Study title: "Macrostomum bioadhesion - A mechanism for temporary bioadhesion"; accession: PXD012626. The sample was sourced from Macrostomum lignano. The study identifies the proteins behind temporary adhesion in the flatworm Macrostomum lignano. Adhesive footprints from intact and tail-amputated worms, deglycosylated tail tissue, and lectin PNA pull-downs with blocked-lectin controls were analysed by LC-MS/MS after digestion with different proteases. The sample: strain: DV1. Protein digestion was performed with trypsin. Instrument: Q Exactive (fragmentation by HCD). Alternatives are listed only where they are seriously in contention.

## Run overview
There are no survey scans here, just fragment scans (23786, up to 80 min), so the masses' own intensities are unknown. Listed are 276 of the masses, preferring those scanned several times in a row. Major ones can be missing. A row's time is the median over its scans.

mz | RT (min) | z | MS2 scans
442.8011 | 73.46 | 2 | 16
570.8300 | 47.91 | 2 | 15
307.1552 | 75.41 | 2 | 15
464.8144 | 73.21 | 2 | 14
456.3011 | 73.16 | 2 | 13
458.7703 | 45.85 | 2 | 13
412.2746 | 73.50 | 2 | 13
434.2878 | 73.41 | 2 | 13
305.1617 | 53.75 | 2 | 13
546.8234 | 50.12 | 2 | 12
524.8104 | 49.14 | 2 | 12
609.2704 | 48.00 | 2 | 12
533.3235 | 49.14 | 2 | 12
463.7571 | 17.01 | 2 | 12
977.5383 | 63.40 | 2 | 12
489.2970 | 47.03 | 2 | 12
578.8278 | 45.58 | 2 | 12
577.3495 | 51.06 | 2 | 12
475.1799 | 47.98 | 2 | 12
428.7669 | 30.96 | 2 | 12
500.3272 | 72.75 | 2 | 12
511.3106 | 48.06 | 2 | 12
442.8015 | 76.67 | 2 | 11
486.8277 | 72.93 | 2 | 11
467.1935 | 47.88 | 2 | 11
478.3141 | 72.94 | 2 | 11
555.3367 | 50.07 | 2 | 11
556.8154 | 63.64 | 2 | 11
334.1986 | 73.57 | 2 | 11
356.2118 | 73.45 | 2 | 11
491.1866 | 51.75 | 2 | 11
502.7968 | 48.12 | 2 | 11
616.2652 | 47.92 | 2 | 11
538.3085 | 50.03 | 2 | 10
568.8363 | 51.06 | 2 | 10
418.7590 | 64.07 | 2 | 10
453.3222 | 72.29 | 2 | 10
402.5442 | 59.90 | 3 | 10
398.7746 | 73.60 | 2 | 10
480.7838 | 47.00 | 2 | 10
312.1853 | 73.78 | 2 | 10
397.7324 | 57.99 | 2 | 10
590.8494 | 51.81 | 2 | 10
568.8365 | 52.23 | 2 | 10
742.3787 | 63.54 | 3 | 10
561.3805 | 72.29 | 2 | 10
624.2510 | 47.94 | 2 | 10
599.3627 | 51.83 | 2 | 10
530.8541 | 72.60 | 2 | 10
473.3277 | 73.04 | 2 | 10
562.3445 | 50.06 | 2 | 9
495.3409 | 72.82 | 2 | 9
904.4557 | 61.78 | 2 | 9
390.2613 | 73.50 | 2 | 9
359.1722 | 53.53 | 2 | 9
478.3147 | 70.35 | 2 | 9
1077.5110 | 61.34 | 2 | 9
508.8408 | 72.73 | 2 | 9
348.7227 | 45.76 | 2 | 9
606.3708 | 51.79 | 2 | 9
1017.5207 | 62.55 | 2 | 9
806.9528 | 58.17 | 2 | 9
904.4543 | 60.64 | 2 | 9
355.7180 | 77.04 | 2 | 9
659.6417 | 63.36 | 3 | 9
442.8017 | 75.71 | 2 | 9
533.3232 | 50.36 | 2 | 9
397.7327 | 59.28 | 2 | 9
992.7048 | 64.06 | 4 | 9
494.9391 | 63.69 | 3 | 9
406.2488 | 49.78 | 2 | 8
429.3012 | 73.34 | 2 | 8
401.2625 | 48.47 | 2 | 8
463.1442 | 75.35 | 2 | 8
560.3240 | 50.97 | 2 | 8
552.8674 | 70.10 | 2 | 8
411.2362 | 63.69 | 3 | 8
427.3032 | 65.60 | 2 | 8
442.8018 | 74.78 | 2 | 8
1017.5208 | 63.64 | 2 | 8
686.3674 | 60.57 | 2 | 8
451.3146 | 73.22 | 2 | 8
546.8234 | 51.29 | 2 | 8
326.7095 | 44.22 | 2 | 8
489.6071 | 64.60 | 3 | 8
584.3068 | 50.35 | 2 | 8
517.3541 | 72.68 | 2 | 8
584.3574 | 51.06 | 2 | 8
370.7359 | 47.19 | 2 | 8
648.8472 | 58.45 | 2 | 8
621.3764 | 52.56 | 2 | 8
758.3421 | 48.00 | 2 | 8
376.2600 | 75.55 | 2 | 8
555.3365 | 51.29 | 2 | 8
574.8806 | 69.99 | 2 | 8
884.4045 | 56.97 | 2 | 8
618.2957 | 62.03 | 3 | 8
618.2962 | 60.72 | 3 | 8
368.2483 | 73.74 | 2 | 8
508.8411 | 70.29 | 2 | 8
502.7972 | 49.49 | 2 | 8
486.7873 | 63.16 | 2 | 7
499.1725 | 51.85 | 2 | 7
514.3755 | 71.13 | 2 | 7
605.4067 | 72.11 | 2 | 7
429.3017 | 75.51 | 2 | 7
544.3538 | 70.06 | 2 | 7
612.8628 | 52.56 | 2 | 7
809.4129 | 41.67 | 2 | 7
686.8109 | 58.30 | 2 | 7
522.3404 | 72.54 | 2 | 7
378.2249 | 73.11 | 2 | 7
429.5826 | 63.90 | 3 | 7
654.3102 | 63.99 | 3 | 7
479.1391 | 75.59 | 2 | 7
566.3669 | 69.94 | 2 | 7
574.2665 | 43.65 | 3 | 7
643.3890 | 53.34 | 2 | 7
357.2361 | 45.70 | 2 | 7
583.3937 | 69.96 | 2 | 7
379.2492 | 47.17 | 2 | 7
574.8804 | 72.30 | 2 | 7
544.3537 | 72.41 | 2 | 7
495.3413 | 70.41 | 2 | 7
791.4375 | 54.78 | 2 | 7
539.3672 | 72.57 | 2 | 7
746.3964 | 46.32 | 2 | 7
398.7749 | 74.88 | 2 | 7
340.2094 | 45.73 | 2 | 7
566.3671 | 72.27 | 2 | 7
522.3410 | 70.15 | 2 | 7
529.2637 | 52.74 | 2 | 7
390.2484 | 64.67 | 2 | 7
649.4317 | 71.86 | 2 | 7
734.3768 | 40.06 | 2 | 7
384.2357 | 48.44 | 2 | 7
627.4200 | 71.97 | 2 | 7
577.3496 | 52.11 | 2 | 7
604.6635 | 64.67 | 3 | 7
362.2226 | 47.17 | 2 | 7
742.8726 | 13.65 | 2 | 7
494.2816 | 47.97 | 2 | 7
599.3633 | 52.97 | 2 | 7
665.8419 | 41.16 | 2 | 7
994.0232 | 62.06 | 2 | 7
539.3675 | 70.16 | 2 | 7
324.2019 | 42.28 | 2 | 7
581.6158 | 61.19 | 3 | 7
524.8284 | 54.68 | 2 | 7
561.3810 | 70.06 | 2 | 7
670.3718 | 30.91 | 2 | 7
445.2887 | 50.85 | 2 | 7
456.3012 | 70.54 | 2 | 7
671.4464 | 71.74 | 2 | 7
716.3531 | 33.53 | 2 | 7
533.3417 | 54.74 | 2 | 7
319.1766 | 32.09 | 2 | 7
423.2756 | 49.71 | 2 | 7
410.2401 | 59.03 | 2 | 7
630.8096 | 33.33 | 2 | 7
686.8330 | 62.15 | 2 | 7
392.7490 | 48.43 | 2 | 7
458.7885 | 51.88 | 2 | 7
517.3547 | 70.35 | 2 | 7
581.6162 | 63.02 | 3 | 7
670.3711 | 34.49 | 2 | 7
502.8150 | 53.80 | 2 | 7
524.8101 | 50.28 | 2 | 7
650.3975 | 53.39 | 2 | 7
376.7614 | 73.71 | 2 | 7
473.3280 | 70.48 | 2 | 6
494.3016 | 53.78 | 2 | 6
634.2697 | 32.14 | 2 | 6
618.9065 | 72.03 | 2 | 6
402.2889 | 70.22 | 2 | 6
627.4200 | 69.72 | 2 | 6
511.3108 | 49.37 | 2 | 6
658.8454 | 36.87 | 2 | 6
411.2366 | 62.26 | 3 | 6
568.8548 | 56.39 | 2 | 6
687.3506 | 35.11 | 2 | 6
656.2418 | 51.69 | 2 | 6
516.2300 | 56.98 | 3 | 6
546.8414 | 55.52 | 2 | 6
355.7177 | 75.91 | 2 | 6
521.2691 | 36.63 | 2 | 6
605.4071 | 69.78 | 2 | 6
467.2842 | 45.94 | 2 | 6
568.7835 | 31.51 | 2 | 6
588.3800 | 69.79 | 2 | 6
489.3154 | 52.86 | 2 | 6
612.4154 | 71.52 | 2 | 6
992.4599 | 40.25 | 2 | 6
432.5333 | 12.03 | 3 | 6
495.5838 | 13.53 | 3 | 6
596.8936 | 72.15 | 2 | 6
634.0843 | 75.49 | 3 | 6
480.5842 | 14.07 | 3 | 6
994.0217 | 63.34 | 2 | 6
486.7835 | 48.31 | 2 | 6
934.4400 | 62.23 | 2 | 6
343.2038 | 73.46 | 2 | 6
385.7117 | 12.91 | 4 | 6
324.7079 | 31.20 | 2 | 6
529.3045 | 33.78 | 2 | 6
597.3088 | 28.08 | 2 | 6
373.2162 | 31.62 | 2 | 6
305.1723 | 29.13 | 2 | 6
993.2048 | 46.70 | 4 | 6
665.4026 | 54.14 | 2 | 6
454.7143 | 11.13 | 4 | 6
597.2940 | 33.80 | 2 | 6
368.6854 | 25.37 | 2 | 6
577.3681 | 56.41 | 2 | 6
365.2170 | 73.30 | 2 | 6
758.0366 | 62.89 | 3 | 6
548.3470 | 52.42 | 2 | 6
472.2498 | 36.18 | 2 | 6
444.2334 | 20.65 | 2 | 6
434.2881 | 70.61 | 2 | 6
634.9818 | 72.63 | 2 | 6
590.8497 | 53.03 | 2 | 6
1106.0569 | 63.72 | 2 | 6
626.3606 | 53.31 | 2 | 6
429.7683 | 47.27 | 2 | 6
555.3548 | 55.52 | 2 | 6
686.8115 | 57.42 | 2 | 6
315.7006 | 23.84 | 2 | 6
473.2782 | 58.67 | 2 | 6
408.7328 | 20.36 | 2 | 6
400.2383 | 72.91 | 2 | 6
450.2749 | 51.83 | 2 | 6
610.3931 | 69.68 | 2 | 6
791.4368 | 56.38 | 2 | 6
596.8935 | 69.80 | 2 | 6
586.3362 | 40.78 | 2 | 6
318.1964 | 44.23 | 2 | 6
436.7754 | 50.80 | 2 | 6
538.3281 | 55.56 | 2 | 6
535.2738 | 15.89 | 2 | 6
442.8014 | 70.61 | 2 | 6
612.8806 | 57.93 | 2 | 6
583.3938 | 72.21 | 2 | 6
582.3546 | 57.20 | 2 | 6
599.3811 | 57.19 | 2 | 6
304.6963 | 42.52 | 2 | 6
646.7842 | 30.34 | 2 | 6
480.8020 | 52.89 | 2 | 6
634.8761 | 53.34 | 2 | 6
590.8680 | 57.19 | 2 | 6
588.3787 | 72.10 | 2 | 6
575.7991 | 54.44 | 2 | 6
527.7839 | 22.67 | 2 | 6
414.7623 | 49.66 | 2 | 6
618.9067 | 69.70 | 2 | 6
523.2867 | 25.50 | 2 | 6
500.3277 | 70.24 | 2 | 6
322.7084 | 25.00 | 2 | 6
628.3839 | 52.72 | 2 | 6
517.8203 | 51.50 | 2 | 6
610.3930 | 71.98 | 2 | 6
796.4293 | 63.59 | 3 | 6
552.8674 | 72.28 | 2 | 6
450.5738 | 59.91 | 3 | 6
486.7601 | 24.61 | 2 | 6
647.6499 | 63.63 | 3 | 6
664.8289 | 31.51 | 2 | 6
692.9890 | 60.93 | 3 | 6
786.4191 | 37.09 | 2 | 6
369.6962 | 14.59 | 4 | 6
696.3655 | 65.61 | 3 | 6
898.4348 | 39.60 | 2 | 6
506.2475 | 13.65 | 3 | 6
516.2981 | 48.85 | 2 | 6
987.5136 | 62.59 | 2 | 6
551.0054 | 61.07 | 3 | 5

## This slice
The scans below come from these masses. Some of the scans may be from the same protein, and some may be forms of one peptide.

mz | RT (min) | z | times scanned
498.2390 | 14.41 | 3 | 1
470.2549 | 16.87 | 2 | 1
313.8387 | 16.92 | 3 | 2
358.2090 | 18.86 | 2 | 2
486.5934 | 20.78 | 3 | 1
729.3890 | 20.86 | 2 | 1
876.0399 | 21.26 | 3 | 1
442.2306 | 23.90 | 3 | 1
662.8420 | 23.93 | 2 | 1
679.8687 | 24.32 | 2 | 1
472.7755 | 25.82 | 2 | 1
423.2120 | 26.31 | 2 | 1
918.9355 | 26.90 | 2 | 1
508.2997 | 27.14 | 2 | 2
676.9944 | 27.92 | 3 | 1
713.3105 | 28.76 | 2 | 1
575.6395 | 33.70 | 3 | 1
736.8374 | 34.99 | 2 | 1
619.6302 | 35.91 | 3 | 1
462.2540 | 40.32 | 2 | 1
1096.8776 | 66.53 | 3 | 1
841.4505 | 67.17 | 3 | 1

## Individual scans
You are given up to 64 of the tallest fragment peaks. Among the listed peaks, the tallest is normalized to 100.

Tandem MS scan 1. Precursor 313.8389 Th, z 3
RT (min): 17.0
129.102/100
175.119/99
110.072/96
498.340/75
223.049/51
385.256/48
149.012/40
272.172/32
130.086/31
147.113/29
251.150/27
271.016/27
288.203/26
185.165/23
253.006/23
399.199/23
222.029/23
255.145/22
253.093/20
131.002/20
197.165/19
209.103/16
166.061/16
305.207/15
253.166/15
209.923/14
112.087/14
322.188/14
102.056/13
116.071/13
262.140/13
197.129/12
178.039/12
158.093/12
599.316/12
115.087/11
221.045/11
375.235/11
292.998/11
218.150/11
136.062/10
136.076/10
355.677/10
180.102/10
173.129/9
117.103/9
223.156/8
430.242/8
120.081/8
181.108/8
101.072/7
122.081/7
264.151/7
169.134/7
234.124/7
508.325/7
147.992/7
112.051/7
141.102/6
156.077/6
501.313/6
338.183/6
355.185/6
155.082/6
Proposed peptide: IHAENSIR (90%)
Peak identities: imm(E) (102.056), imm(H) (110.072), imm(R-NH3) (112.087), y1-NH3 (158.093), y1 (175.119), a2 (223.156), b2 (251.150), y2 (288.203), b3 (322.188), y3 (375.235)

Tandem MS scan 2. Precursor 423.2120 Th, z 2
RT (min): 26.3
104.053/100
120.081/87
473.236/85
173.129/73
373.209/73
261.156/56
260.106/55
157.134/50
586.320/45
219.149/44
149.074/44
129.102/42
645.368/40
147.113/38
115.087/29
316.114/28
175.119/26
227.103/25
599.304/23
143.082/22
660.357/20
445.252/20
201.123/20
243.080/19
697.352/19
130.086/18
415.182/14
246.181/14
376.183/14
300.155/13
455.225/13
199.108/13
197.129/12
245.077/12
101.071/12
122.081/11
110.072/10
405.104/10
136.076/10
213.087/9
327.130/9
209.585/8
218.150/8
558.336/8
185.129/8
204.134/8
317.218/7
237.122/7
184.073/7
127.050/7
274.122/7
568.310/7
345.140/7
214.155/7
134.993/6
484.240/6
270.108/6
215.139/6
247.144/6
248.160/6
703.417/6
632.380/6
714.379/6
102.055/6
Proposed peptide: MQLPDGGK (99%)
Peak identities: imm(Q) (101.071), imm(M) (104.053), y1-H2O (129.102), y1-NH3 (130.086), y1 (147.113), y2 (204.134), y5++ (237.122), b2-NH3 (243.080), b2 (260.106), y3 (261.156), int. PDG (270.108), int. PDGG (327.130), y4 (376.183), y5-H2O (455.225), y5 (473.236), y6-H2O (568.310), y6 (586.320), y7-NH3 (697.352), y7 (714.379)

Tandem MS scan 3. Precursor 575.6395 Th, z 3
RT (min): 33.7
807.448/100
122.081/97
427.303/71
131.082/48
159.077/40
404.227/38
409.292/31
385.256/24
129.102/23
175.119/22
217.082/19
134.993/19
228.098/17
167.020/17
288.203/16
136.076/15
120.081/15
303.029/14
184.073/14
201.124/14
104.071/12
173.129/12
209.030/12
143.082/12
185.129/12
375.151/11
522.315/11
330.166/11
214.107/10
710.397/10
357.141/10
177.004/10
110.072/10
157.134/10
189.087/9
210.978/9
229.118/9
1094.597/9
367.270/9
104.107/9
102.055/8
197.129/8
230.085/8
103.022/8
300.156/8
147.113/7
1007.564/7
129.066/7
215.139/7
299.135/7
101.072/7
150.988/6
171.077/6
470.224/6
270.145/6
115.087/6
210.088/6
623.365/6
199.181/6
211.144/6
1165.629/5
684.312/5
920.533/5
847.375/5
Proposed peptide: SATDLAASSLPSTHPIR picked at isotope +1 (99%)
Peak identities: imm(H) (110.072), a2 (131.082), b2 (159.077), y1 (175.119), y2 (288.203), int. DLA (300.156), int. TDL (330.166), b4-H2O (357.141), b4 (375.151), y3 (385.256), y7++ (404.227), b5-H2O (470.224), y4 (522.315), y5 (623.365), y6 (710.397), y7 (807.448), y8 (920.533), y9 (1007.564), y10 (1094.597), y11 (1165.629)

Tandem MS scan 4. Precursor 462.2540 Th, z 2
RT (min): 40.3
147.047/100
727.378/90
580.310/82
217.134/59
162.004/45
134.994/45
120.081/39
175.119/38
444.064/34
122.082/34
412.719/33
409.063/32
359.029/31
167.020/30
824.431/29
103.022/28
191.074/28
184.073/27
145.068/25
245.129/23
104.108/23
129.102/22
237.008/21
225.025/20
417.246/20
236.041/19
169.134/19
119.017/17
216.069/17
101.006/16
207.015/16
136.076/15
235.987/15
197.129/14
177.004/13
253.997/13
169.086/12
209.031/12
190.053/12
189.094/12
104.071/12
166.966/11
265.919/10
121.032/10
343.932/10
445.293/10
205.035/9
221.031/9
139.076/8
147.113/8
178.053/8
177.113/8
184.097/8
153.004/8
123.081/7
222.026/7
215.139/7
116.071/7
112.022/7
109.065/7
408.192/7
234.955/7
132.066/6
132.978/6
Proposed peptide: VPFYLER (98%)
Peak identities: imm(F) (120.081), imm(Y) (136.076), a2 (169.134), y1 (175.119), b2 (197.129), int. PFY (408.192), y6++ (412.719), y3 (417.246), y4 (580.310), y5 (727.378), y6 (824.431)

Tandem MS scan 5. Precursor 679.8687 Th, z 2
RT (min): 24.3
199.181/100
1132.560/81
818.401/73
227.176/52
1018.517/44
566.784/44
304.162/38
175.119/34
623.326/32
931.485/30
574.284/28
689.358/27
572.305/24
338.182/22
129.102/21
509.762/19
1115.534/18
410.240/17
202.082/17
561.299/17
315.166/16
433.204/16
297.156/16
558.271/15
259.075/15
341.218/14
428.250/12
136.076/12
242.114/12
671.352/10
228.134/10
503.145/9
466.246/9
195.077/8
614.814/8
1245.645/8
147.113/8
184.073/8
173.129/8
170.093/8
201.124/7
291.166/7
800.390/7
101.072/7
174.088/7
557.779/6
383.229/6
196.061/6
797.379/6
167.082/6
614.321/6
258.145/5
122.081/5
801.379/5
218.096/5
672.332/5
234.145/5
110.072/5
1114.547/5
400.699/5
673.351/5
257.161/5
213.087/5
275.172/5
Proposed peptide: ILNSIEQKEER (99%)
Peak identities: imm(Q) (101.072), int. SI-CO (173.129), int. NS-CO (174.088), y1 (175.119), int. NS-H2O (184.073), a2 (199.181), int. SI (201.124), int. NS (202.082), b2 (227.176), int. LN (228.134), int. QK (257.161), int. KE (258.145), int. LNS-H2O (297.156), y2 (304.162), int. LNS (315.166), b3 (341.218), y6-H2O++ (400.699), b4-H2O (410.240), b4 (428.250), y3 (433.204), y7++ (466.246), y8++ (509.762), y9-H2O++ (557.779), y9-NH3++ (558.271), y4 (561.299), y9++ (566.784), y10-H2O++ (614.321), y10-NH3++ (614.814), y10++ (623.326), p-NH3++ (671.352), y5-NH3 (672.332), y5 (689.358), y6-H2O (800.390), y6-NH3 (801.379), y6 (818.401), y7 (931.485), y8 (1018.517), y9-H2O (1114.547), y9-NH3 (1115.534), y9 (1132.560), y10 (1245.645)

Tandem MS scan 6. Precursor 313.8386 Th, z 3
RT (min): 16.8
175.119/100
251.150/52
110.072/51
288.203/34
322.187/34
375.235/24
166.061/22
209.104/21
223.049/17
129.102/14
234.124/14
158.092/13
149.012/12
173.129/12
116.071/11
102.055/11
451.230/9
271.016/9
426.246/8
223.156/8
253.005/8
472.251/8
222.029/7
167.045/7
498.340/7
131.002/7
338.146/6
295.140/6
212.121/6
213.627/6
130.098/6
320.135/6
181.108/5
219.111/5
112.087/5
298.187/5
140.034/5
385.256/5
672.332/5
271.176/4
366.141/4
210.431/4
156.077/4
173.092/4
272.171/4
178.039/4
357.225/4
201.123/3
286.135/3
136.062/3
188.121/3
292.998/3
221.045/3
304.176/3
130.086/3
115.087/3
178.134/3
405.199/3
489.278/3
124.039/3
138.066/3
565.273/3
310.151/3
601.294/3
The same precursor as scan 1 and at about the same time. Shared peaks include scan 1's b2, b3, y1, y2 and y3.
Proposed peptide: IHAENSIR (99%)
Peak identities: imm(E) (102.055), imm(H) (110.072), imm(R-NH3) (112.087), y1-NH3 (158.092), int. SI-CO (173.129), y1 (175.119), int. HA-CO (181.108), y3++ (188.121), int. SI (201.123), int. HA (209.104), a2 (223.156), b2 (251.150), y2-NH3 (271.176), y2 (288.203), b3-H2O (304.176), int. HAE-H2O (320.135), b3 (322.187), int. HAE (338.146), y3-H2O (357.225), y3 (375.235), y7-NH3++ (405.199), b4 (451.230), y4-NH3 (472.251), y4 (489.278), b5 (565.273), y5-NH3 (601.294), y6-NH3 (672.332)

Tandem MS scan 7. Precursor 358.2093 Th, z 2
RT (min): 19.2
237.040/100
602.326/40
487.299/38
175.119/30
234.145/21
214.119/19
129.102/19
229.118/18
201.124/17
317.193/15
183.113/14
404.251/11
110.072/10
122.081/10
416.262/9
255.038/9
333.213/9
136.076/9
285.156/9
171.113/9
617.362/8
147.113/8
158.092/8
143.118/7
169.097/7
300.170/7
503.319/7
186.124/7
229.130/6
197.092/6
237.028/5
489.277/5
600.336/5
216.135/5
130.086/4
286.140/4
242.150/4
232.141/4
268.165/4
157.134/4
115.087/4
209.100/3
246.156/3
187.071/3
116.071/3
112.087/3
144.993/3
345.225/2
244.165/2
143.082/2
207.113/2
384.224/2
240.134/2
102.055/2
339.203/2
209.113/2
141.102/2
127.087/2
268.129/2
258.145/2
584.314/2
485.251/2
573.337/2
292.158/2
Proposed peptide: IDAVAAR (95%)
Peak identities: imm(R-NH3) (112.087), y1-NH3 (158.092), y1 (175.119), a2 (201.124), b2 (229.118), y2-NH3 (229.130), int. AVA (242.150), y2 (246.156), int. DAV (286.140), y3-NH3 (300.170), y3 (317.193), y4 (416.262), y5 (487.299), y6-H2O (584.314), y6 (602.326)

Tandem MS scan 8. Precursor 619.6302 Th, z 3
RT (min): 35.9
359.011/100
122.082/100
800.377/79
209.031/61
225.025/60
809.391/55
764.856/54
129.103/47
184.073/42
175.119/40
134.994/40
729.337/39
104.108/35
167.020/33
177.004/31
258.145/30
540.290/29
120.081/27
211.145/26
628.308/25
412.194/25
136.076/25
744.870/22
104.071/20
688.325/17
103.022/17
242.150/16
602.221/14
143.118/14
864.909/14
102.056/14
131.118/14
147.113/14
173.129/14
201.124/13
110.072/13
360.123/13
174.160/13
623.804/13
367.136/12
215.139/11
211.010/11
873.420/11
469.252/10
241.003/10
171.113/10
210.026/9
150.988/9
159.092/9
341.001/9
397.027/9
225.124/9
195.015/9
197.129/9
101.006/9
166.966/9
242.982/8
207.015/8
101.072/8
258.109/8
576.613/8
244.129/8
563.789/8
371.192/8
Proposed peptide: SGLAASDEQEFYRVER (90%)
Peak identities: imm(Q) (101.072), imm(E) (102.056), imm(F) (120.081), imm(Y) (136.076), y1 (175.119), int. GLA (242.150), b3 (258.145), y8++ (563.789), y9++ (628.308), y11++ (729.337), y12++ (764.856), y13++ (800.377)

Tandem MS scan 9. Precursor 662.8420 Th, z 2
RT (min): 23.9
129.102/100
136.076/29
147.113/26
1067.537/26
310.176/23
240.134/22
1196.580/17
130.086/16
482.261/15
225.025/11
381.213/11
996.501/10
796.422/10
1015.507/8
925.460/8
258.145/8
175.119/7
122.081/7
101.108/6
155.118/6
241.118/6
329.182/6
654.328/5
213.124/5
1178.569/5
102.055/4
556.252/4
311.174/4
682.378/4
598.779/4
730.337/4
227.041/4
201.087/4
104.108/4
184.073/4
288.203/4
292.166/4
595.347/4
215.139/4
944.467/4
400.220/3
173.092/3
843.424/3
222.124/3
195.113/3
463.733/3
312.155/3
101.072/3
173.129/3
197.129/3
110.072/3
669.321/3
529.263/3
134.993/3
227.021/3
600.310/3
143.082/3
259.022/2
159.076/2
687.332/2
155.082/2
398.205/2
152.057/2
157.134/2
Proposed peptide: KEAAENSLTAYK (99%)
Peak identities: a1 (101.108), imm(E) (102.055), y1-H2O (129.102), y1-NH3 (130.086), imm(Y) (136.076), int. AA (143.082), y1 (147.113), int. TA-H2O (155.082), int. TA (173.092), int. LT-H2O (197.129), int. EA (201.087), int. LT (215.139), b2-H2O (240.134), b2-NH3 (241.118), b2 (258.145), y2-H2O (292.166), y2 (310.176), b3-H2O (311.174), b3-NH3 (312.155), b3 (329.182), y3 (381.213), b4 (400.220), b9-H2O++ (463.733), y4 (482.261), b5 (529.263), y5 (595.347), p-NH3++ (654.328), y6 (682.378), b7 (730.337), y7 (796.422), b8 (843.424), y8 (925.460), b9 (944.467), y9 (996.501), b10 (1015.507), y10 (1067.537), b11 (1178.569), y11 (1196.580)

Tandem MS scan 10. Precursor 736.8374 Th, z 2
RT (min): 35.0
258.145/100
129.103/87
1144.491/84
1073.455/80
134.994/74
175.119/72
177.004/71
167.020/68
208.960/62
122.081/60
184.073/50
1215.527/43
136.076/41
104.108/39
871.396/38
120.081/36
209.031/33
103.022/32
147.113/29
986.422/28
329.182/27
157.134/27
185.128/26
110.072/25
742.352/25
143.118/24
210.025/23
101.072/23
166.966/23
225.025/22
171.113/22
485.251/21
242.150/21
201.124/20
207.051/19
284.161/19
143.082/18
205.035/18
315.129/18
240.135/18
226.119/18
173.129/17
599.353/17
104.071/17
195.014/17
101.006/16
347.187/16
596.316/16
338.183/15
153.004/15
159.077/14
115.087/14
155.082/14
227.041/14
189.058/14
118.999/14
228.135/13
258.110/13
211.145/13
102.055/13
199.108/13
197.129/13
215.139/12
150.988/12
Proposed peptide: SGLAASDEQEFYR (99%)
Peak identities: imm(Q) (101.072), imm(E) (102.055), imm(F) (120.081), imm(Y) (136.076), y1 (175.119), b3-H2O (240.135), int. GLA (242.150), b3 (258.145), b4 (329.182), y2 (338.183), y3 (485.251), y5 (742.352), y6 (871.396), y7 (986.422), y8 (1073.455), y9 (1144.491), y10 (1215.527)

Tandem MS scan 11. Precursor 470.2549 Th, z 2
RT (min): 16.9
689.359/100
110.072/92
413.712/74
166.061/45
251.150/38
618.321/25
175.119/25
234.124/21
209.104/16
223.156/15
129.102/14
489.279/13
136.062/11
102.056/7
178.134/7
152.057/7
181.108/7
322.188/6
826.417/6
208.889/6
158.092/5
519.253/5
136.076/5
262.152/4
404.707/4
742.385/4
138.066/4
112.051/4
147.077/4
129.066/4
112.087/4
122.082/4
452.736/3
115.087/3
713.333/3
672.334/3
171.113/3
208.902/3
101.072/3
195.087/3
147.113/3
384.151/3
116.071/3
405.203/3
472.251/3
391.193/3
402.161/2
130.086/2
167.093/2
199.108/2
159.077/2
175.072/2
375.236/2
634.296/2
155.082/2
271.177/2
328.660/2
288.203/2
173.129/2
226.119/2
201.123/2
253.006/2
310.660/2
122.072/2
The same neutral mass as scan 1, in a different charge state and at about the same time. The peaks in common include that scan's b2, b3, y1, y2 and y3.
Proposed peptide: IHAENSIR (99%)
Peak identities: imm(E) (102.056), imm(H) (110.072), imm(R-NH3) (112.087), y1-NH3 (158.092), int. SI-CO (173.129), y1 (175.119), int. HA-CO (181.108), int. SI (201.123), int. HA (209.104), a2 (223.156), b4++ (226.119), b2 (251.150), y2-NH3 (271.177), y2 (288.203), b3 (322.188), y3 (375.236), int. AENS (402.161), y7-H2O++ (404.707), y7-NH3++ (405.203), y7++ (413.712), y4-NH3 (472.251), y4 (489.279), y5 (618.321), b6-H2O (634.296), y6-NH3 (672.334), y6 (689.359), y7 (826.417)

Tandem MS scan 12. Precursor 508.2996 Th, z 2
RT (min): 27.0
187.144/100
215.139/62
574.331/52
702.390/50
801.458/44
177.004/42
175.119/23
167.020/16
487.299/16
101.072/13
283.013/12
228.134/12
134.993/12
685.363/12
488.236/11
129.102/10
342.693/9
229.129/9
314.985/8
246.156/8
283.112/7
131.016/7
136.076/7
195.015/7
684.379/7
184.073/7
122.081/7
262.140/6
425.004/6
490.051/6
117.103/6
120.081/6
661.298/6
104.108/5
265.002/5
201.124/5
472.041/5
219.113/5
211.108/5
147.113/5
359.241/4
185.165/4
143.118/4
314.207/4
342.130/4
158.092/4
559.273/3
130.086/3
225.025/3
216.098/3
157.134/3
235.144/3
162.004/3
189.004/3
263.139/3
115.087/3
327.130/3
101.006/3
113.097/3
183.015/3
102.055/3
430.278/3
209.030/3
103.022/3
Proposed peptide: TLVQSGAIAR (99%)
Peak identities: imm(Q) (101.072), y1-NH3 (158.092), y1 (175.119), a2 (187.144), b2 (215.139), int. QS (216.098), int. VQ (228.134), y2-NH3 (229.129), y2 (246.156), b3 (314.207), y7-H2O++ (342.693), y3 (359.241), y4 (430.278), y5 (487.299), y6 (574.331), y7-H2O (684.379), y7-NH3 (685.363), y7 (702.390), y8 (801.458)

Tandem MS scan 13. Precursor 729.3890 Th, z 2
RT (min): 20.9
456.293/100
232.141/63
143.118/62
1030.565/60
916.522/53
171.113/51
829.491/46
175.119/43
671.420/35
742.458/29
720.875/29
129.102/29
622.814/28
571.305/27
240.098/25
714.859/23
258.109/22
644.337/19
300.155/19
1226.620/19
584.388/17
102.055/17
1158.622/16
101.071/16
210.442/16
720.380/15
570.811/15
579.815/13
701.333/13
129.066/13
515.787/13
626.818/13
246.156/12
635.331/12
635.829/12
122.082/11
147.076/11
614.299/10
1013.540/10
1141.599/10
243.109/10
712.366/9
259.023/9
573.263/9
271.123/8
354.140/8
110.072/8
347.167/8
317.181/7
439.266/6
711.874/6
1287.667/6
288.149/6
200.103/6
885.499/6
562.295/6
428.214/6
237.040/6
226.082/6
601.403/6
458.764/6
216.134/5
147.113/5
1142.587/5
Proposed peptide: GLEQNSSASKPLAR (99%)
Peak identities: imm(Q) (101.071), imm(E) (102.055), a2 (143.118), b2 (171.113), y1 (175.119), int. SK (216.134), int. EQ-H2O (240.098), int. QN (243.109), y2 (246.156), int. EQ (258.109), b3 (300.155), b4 (428.214), y4-NH3 (439.266), y4 (456.293), y9++ (458.764), y10++ (515.787), y11-H2O++ (570.811), y11-NH3++ (571.305), y11++ (579.815), y5 (584.388), y12-H2O++ (635.331), y12-NH3++ (635.829), y12++ (644.337), y6 (671.420), p-H2O++ (720.380), p-NH3++ (720.875), y7 (742.458), y8 (829.491), y9 (916.522), y10-NH3 (1013.540), y10 (1030.565), y11-NH3 (1141.599), y11 (1158.622), y12 (1287.667)

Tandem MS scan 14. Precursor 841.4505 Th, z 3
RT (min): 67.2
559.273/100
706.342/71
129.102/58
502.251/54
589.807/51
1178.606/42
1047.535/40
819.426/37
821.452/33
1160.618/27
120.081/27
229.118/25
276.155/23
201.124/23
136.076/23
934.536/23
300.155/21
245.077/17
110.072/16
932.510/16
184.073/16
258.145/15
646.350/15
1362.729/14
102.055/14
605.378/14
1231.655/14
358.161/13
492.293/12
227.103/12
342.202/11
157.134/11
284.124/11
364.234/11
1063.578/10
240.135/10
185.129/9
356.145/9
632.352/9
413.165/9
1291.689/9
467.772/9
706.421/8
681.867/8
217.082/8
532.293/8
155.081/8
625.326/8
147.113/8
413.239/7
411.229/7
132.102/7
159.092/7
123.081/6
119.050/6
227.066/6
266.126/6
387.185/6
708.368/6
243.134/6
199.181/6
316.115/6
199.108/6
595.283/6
Proposed peptide: ILHQLTDIEDLAIDILFGPEEK (99%)
Peak identities: imm(E) (102.055), imm(H) (110.072), imm(F) (120.081), y1-H2O (129.102), y1 (147.113), int. GP (155.081), int. LA-CO (157.134), int. LA (185.129), int. PE-CO (199.108), a2 (199.181), int. DI-CO (201.124), int. TD (217.082), int. ED-H2O (227.066), int. PE (227.103), int. DI (229.118), int. IE (243.134), int. ED (245.077), y2-H2O (258.145), int. HQ (266.126), y2 (276.155), int. GPE (284.124), int. DLA (300.155), int. IDI (342.202), int. PEE (356.145), int. DIE (358.161), b3 (364.234), y3-H2O (387.185), b7++ (411.229), int. GPEE (413.165), int. DLAI (413.239), b8++ (467.772), b4 (492.293), y4 (502.251), b9++ (532.293), y5 (559.273), b10++ (589.807), b5 (605.378), b11++ (646.350), b12++ (681.867), y6 (706.342), b6 (706.421), y7 (819.426), b7 (821.452), y8 (932.510), b8 (934.536), y9 (1047.535), b9 (1063.578), y10 (1160.618), b10 (1178.606), y11 (1231.655), b11 (1291.689), b12 (1362.729)

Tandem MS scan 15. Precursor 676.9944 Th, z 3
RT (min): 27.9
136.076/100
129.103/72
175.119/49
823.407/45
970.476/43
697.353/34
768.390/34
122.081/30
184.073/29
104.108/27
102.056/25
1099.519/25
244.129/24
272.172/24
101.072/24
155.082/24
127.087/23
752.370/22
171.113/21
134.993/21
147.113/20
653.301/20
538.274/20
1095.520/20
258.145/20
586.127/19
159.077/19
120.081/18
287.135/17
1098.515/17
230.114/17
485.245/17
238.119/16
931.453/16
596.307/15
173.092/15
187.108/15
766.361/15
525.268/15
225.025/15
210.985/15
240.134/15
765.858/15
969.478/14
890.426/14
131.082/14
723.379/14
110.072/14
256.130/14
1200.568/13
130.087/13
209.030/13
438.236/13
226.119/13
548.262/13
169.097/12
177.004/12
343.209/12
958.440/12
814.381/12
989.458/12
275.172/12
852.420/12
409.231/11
Proposed peptide: LGVGRQDQDEYATASYQK (99%)
Peak identities: imm(Q) (101.072), imm(E) (102.056), y1-H2O (129.103), y1-NH3 (130.087), imm(Y) (136.076), y1 (147.113), b2 (171.113), int. ATA-H2O (226.119), int. ATA (244.129), y2-NH3 (258.145), y2 (275.172), y3 (438.236), b9++ (485.245), y4 (525.268), y5 (596.307), y6 (697.353), y7 (768.390), y8 (931.453), y17++ (958.440), b9 (969.478), b10 (1098.515)

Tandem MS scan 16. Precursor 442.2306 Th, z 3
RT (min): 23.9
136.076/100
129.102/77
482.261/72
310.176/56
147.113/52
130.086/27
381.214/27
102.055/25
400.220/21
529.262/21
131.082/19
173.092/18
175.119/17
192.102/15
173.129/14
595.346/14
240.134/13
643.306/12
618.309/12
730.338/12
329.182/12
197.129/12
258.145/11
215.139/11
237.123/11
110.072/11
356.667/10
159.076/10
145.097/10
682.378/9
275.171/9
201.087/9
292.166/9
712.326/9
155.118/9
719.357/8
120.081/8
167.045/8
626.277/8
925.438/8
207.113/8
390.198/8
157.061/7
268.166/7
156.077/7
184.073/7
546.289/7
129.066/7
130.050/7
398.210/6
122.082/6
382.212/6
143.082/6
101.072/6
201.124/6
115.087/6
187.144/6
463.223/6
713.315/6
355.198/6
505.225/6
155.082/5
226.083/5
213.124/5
The same neutral mass as scan 9, at another charge and at about the same time. Shared peaks include that scan's b5, b7, y1, y2, y3, y4, y5 and y6.
Proposed peptide: KEAAENSLTAYK (99%)
Peak identities: imm(E) (102.055), int. AA-CO (115.087), y1-H2O (129.102), y1-NH3 (130.086), imm(Y) (136.076), int. AA (143.082), int. TA-CO (145.097), y1 (147.113), int. TA-H2O (155.082), int. TA (173.092), int. SL-CO (173.129), int. LT-CO (187.144), b4-NH3++ (192.102), int. LT-H2O (197.129), int. EA (201.087), int. SL (201.124), int. LT (215.139), b2-H2O (240.134), b2 (258.145), y2-H2O (292.166), y2 (310.176), b3 (329.182), b7-H2O++ (356.667), y3 (381.214), b4-H2O (382.212), y7-NH3++ (390.198), b4 (400.220), y4 (482.261), b5 (529.262), y5 (595.346), b6-NH3 (626.277), b6 (643.306), y6 (682.378), b7-H2O (712.326), b7-NH3 (713.315), b7 (730.338)

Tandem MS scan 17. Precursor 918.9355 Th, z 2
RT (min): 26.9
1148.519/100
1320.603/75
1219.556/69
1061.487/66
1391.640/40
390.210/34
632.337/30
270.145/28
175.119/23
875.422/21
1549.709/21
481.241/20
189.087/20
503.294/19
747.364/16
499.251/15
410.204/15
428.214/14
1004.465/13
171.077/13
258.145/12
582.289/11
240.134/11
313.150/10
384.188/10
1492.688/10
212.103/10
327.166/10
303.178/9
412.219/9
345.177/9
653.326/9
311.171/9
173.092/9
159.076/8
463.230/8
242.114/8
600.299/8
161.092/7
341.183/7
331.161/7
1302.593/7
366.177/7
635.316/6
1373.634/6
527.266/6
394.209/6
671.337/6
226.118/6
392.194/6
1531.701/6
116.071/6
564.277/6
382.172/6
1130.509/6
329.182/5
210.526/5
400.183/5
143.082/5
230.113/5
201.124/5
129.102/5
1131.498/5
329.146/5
Proposed peptide: STVGTATASGEQDELSQR (99%)
Peak identities: int. GT (159.076), a2 (161.092), b2-H2O (171.077), int. TA (173.092), y1 (175.119), b2 (189.087), int. TV (201.124), int. GTA-H2O (212.103), int. GTA (230.113), int. TVG-H2O (240.134), int. TVG (258.145), b3-H2O (270.145), y2 (303.178), int. LSQ-H2O (311.171), b4-H2O (327.166), int. LSQ (329.182), int. GTAT (331.161), b4 (345.177), y3 (390.210), b5-H2O (428.214), b6-H2O (499.251), y4 (503.294), b7-H2O (600.299), y5 (632.337), b8-H2O (671.337), y6 (747.364), y7 (875.422), y8 (1004.465), y9 (1061.487), y10-H2O (1130.509), y10-NH3 (1131.498), y10 (1148.519), y11 (1219.556), y12-H2O (1302.593), y12 (1320.603), y13-H2O (1373.634), y13 (1391.640), y14 (1492.688), y15-H2O (1531.701), y15 (1549.709)

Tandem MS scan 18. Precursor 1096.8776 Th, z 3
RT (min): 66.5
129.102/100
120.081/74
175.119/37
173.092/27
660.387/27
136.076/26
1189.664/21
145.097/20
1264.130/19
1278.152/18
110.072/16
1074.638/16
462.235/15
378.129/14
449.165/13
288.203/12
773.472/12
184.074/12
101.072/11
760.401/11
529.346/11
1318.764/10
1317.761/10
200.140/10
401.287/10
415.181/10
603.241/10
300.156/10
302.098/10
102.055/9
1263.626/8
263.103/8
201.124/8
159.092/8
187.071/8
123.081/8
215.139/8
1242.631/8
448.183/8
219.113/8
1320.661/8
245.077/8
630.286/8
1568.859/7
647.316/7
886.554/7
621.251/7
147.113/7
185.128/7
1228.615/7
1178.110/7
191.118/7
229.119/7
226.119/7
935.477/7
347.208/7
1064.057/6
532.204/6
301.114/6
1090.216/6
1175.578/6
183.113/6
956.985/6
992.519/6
Proposed peptide: TAFDDAIAELDTLSEESYKDSTLIMQLLR (99%)
Peak identities: imm(Q) (101.072), imm(E) (102.055), imm(F) (120.081), imm(Y) (136.076), a2 (145.097), b2 (173.092), y1 (175.119), int. LS-H2O (183.113), int. AI (185.128), int. DA (187.071), int. AF-CO (191.118), int. LS (201.124), int. TL (215.139), int. AF (219.113), int. LD (229.119), int. FD (263.103), y2 (288.203), int. DAI (300.156), int. DDA (302.098), int. FDD (378.129), y3 (401.287), int. DDAI (415.181), int. AFDD (449.165), y4 (529.346), b5-H2O (532.204), b6-H2O (603.241), b6 (621.251), y5 (660.387), y6 (773.472), y7 (886.554), y16++ (956.985), y18++ (1064.057), y9 (1074.638), y20++ (1178.110), y10 (1189.664), y21++ (1242.631), y22++ (1278.152), y11 (1317.761), y11 13C (1318.764)

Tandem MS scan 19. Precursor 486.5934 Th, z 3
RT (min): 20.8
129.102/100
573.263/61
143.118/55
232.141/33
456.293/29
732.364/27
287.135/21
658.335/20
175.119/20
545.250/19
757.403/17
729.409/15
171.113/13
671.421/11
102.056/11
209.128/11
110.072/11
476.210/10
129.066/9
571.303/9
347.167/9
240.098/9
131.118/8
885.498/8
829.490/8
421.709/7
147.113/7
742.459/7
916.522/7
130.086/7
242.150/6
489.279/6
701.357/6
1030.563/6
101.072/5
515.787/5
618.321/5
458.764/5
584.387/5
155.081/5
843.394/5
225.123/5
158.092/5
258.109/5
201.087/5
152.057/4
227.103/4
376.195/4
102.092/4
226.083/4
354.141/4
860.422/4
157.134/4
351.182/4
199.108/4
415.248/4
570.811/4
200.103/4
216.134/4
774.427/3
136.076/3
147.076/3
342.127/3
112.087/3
Same neutral mass as scan 13, at another charge and at about the same time. Shared peaks include that scan's y5, y6, y7, y8, y9, y9++, y10 and y10++.
Proposed peptide: GLEQNSSASKPLAR (90%)
Peak identities: imm(Q) (101.072), imm(E) (102.056), imm(R-NH3) (112.087), a2 (143.118), y1-NH3 (158.092), b2 (171.113), y1 (175.119), y8++ (415.248), y4 (456.293), y9++ (458.764), y10++ (515.787), y11-H2O++ (570.811), y11-NH3++ (571.303), y5 (584.387), y6 (671.421), y7 (742.459), y8 (829.490), y9 (916.522), y10 (1030.563)
Probable co-eluting peptide: MRQELVKPEDGR/3 at m/z 486.59, with y2 (232.141), y3 (347.167), y4 (476.210), b4 (545.250), y5 (573.263), b5 (658.335), y6 (701.357), b6 (757.403), b7 (885.498)

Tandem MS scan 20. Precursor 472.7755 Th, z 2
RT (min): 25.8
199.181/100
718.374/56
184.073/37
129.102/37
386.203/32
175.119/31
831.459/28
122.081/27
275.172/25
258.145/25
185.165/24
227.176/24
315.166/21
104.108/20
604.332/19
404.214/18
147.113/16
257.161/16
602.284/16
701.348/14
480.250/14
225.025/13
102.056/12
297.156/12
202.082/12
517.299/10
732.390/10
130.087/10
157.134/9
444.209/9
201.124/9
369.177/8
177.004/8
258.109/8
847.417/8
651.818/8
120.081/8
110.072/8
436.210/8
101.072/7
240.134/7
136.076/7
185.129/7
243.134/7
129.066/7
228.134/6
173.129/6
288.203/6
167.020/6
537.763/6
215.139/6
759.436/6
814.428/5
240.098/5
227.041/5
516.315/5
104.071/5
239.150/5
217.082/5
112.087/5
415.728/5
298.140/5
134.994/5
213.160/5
Relative to scan 5, this peptide measures about 414.19 Da lighter. The peaks in common include that scan's b2. Shifted by that mass: that scan's y4 to 147.113 (y1 here), y5 to 275.172 (y2 here), y6 to 404.214 (y3 here), y7 to 517.299 (y4 here), y8 to 604.332 (y5 here).
Proposed peptide: ILNSIEQK (99%)
Peak identities: imm(Q) (101.072), imm(E) (102.056), y1-H2O (129.102), y1-NH3 (130.087), y1 (147.113), int. SI-CO (173.129), int. NS-H2O (184.073), a2 (199.181), int. SI (201.124), int. NS (202.082), int. IE-CO (215.139), b2 (227.176), int. LN (228.134), int. EQ-H2O (240.098), int. IE (243.134), y2-H2O (257.161), int. EQ (258.109), y2-NH3 (258.145), y2 (275.172), int. LNS-H2O (297.156), int. LNS (315.166), y3-H2O (386.203), y3 (404.214), int. NSIE (444.209), y4 (517.299), y5 (604.332), y6-NH3 (701.348), y6 (718.374), y7-NH3 (814.428), y7 (831.459)

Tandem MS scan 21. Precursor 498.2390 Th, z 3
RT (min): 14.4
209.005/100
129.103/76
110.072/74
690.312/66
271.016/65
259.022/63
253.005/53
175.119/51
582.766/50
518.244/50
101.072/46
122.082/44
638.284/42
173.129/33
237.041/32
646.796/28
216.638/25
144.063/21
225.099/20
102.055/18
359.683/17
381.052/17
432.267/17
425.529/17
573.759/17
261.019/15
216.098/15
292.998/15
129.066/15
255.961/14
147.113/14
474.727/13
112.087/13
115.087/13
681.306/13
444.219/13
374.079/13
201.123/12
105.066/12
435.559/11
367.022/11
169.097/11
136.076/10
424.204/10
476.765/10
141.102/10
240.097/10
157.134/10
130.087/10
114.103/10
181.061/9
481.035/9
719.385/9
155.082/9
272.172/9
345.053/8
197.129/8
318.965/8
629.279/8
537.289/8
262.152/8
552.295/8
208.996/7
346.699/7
Proposed peptide: LSQESTENGDTRR (99%)
Peak identities: imm(Q) (101.072), imm(E) (102.055), imm(R-NH3) (112.087), a2 (173.129), y1 (175.119), b2 (201.123), y3++ (216.638), y6++ (359.683), y7++ (424.204), y3 (432.267), y8++ (474.727), y9++ (518.244), y10-H2O++ (573.759), y10++ (582.766), b6-NH3 (629.279), y11-NH3++ (638.284), y11++ (646.796), y12-H2O++ (681.306), y12++ (690.312)

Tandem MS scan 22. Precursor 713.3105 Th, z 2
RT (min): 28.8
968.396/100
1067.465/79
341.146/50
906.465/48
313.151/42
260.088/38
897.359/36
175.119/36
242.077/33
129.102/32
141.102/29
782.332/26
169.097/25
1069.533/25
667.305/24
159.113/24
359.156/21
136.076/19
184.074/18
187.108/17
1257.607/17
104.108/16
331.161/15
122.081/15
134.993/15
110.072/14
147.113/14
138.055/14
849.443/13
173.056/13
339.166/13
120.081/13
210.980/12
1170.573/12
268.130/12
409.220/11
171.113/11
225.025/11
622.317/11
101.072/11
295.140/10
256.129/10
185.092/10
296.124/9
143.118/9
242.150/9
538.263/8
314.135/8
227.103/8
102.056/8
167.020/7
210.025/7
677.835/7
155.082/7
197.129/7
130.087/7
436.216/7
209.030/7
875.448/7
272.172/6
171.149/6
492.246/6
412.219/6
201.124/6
Proposed peptide: GDSVVADDEEYAR (99%)
Peak identities: imm(E) (102.056), imm(Y) (136.076), int. VA-CO (143.118), int. SV-CO (159.113), int. SV-H2O (169.097), int. VA (171.113), b2 (173.056), y1 (175.119), int. SV (187.108), b3-H2O (242.077), b3 (260.088), a4 (331.161), b4-H2O (341.146), b4 (359.156), y3 (409.220), y4 (538.263), y5 (667.305), y6 (782.332), y7 (897.359), y8 (968.396), y9 (1067.465)

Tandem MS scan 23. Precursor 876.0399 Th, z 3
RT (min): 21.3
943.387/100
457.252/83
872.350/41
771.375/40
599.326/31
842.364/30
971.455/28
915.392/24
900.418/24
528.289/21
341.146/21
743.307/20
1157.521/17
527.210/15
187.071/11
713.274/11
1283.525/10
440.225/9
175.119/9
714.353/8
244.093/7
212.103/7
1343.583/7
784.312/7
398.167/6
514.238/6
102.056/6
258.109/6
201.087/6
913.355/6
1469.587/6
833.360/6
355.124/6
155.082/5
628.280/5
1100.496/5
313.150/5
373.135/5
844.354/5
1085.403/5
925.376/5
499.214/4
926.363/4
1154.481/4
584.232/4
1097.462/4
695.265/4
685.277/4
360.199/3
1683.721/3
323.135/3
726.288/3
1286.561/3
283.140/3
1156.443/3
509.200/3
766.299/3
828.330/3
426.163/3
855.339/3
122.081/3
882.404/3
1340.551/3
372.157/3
Proposed peptide: RGGGGENDEAPGGEGEGEAEGDAAPGQR (99%)
Peak identities: imm(E) (102.056), int. PG (155.082), y1 (175.119), int. GE (187.071), int. EA (201.087), int. PGG (212.103), int. EN (244.093), int. GEA (258.109), int. PGQ (283.140), int. PGGE (341.146), y3 (360.199), b8++ (372.157), int. GEGE (373.135), int. PGGEG (398.167), y4-NH3 (440.225), y4 (457.252), b6 (514.238), int. PGGEGE (527.210), y5 (528.289), y6 (599.326), b7 (628.280), y7 (714.353), b8-NH3 (726.288), b8 (743.307), y8 (771.375), b18++ (828.330), y18-H2O++ (833.360), y18++ (842.364), a9 (844.354), b9 (872.350), y9-H2O (882.404), y9 (900.418), a10 (915.392), b10-H2O (925.376), b10-NH3 (926.363), b10 (943.387), y10 (971.455), b12 (1097.462), y11 (1100.496), b13 (1154.481), y12 (1157.521), b14 (1283.525), y13 (1286.561), b15 (1340.551), y14 (1343.583), b16 (1469.587), y18 (1683.721)

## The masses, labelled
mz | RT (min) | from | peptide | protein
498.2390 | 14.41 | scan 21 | LSQESTENGDTRR | UPF0160 protein MYG1, mitochondrial (A0A1I8IWH6)
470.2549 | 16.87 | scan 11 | IHAENSIR | Charged multivesicular body protein 1b (A0A1I8IK74)
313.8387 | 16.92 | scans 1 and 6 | IHAENSIR | Charged multivesicular body protein 1b (A0A1I8IK74)
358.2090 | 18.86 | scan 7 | IDAVAAR | Charged multivesicular body protein 1b (A0A1I8IK74)
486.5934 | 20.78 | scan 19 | GLEQNSSASKPLAR | acetyl-CoA C-acetyltransferase (A0A267FIG1)
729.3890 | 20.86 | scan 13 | GLEQNSSASKPLAR | acetyl-CoA C-acetyltransferase (A0A267FIG1)
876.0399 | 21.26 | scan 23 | RGGGGENDEAPGGEGEGEAEGDAAPGQR | RWD domain-containing protein (A0A267EQ14)
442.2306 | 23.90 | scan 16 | KEAAENSLTAYK | 14-3-3 protein epsilon (A0A267G3S1)
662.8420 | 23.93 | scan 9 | KEAAENSLTAYK | 14-3-3 protein epsilon (A0A267G3S1)
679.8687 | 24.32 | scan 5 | ILNSIEQKEER | 14-3-3 protein epsilon (A0A267G3S1)
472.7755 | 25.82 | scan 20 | ILNSIEQK | 14-3-3 protein epsilon (A0A267G3S1)
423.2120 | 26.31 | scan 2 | MQLPDGGK | Charged multivesicular body protein 1b (A0A1I8IK74)
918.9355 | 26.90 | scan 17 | STVGTATASGEQDELSQR | Charged multivesicular body protein 1b (A0A1I8IK74)
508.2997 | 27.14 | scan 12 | TLVQSGAIAR | Glutathione transferase (A0A1I8H018)
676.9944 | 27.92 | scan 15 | LGVGRQDQDEYATASYQK | acetyl-CoA C-acetyltransferase (A0A267FIG1)
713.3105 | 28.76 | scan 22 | GDSVVADDEEYAR | acetyl-CoA C-acetyltransferase (A0A267FIG1)
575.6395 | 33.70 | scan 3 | SATDLAASSLPSTHPIR picked at isotope +1 | 14-3-3 protein epsilon (A0A267G3S1)
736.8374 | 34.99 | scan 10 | SGLAASDEQEFYR | Glutathione transferase (A0A1I8H018)
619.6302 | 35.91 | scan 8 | SGLAASDEQEFYRVER | Glutathione transferase (A0A1I8H018)
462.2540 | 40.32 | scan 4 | VPFYLER | acetyl-CoA C-acetyltransferase (A0A267FIG1)
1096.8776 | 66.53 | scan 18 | TAFDDAIAELDTLSEESYKDSTLIMQLLR | 14-3-3 protein epsilon (A0A267G3S1)
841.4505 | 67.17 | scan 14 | ILHQLTDIEDLAIDILFGPEEK | Glutathione transferase (A0A1I8H018)

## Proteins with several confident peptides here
- Scans 1, 2, 6, 7, 11 and 17: 4 peptides of Charged multivesicular body protein 1b (A0A1I8IK74). These scans cover residues 54-61, 76-82 and 170-195 of its 202 residues.
- Scans 3, 5, 9, 16, 18 and 20: 5 peptides of 14-3-3 protein epsilon (BOX15_Mlig008321g2, A0A267G3S1). These scans cover residues 64-74, 144-172 and 199-227 of its 255 residues.
- Scans 4, 13, 15, 19 and 22: 4 peptides of acetyl-CoA C-acetyltransferase (BOX15_Mlig034450g2, A0A267FIG1). These scans cover residues 118-124, 163-180, 204-216 and 257-270 of its 387 residues.
- Scans 8, 10, 12 and 14: 4 peptides of Glutathione transferase (A0A1I8H018). These scans cover residues 62-71 and 77-114 of its 212 residues.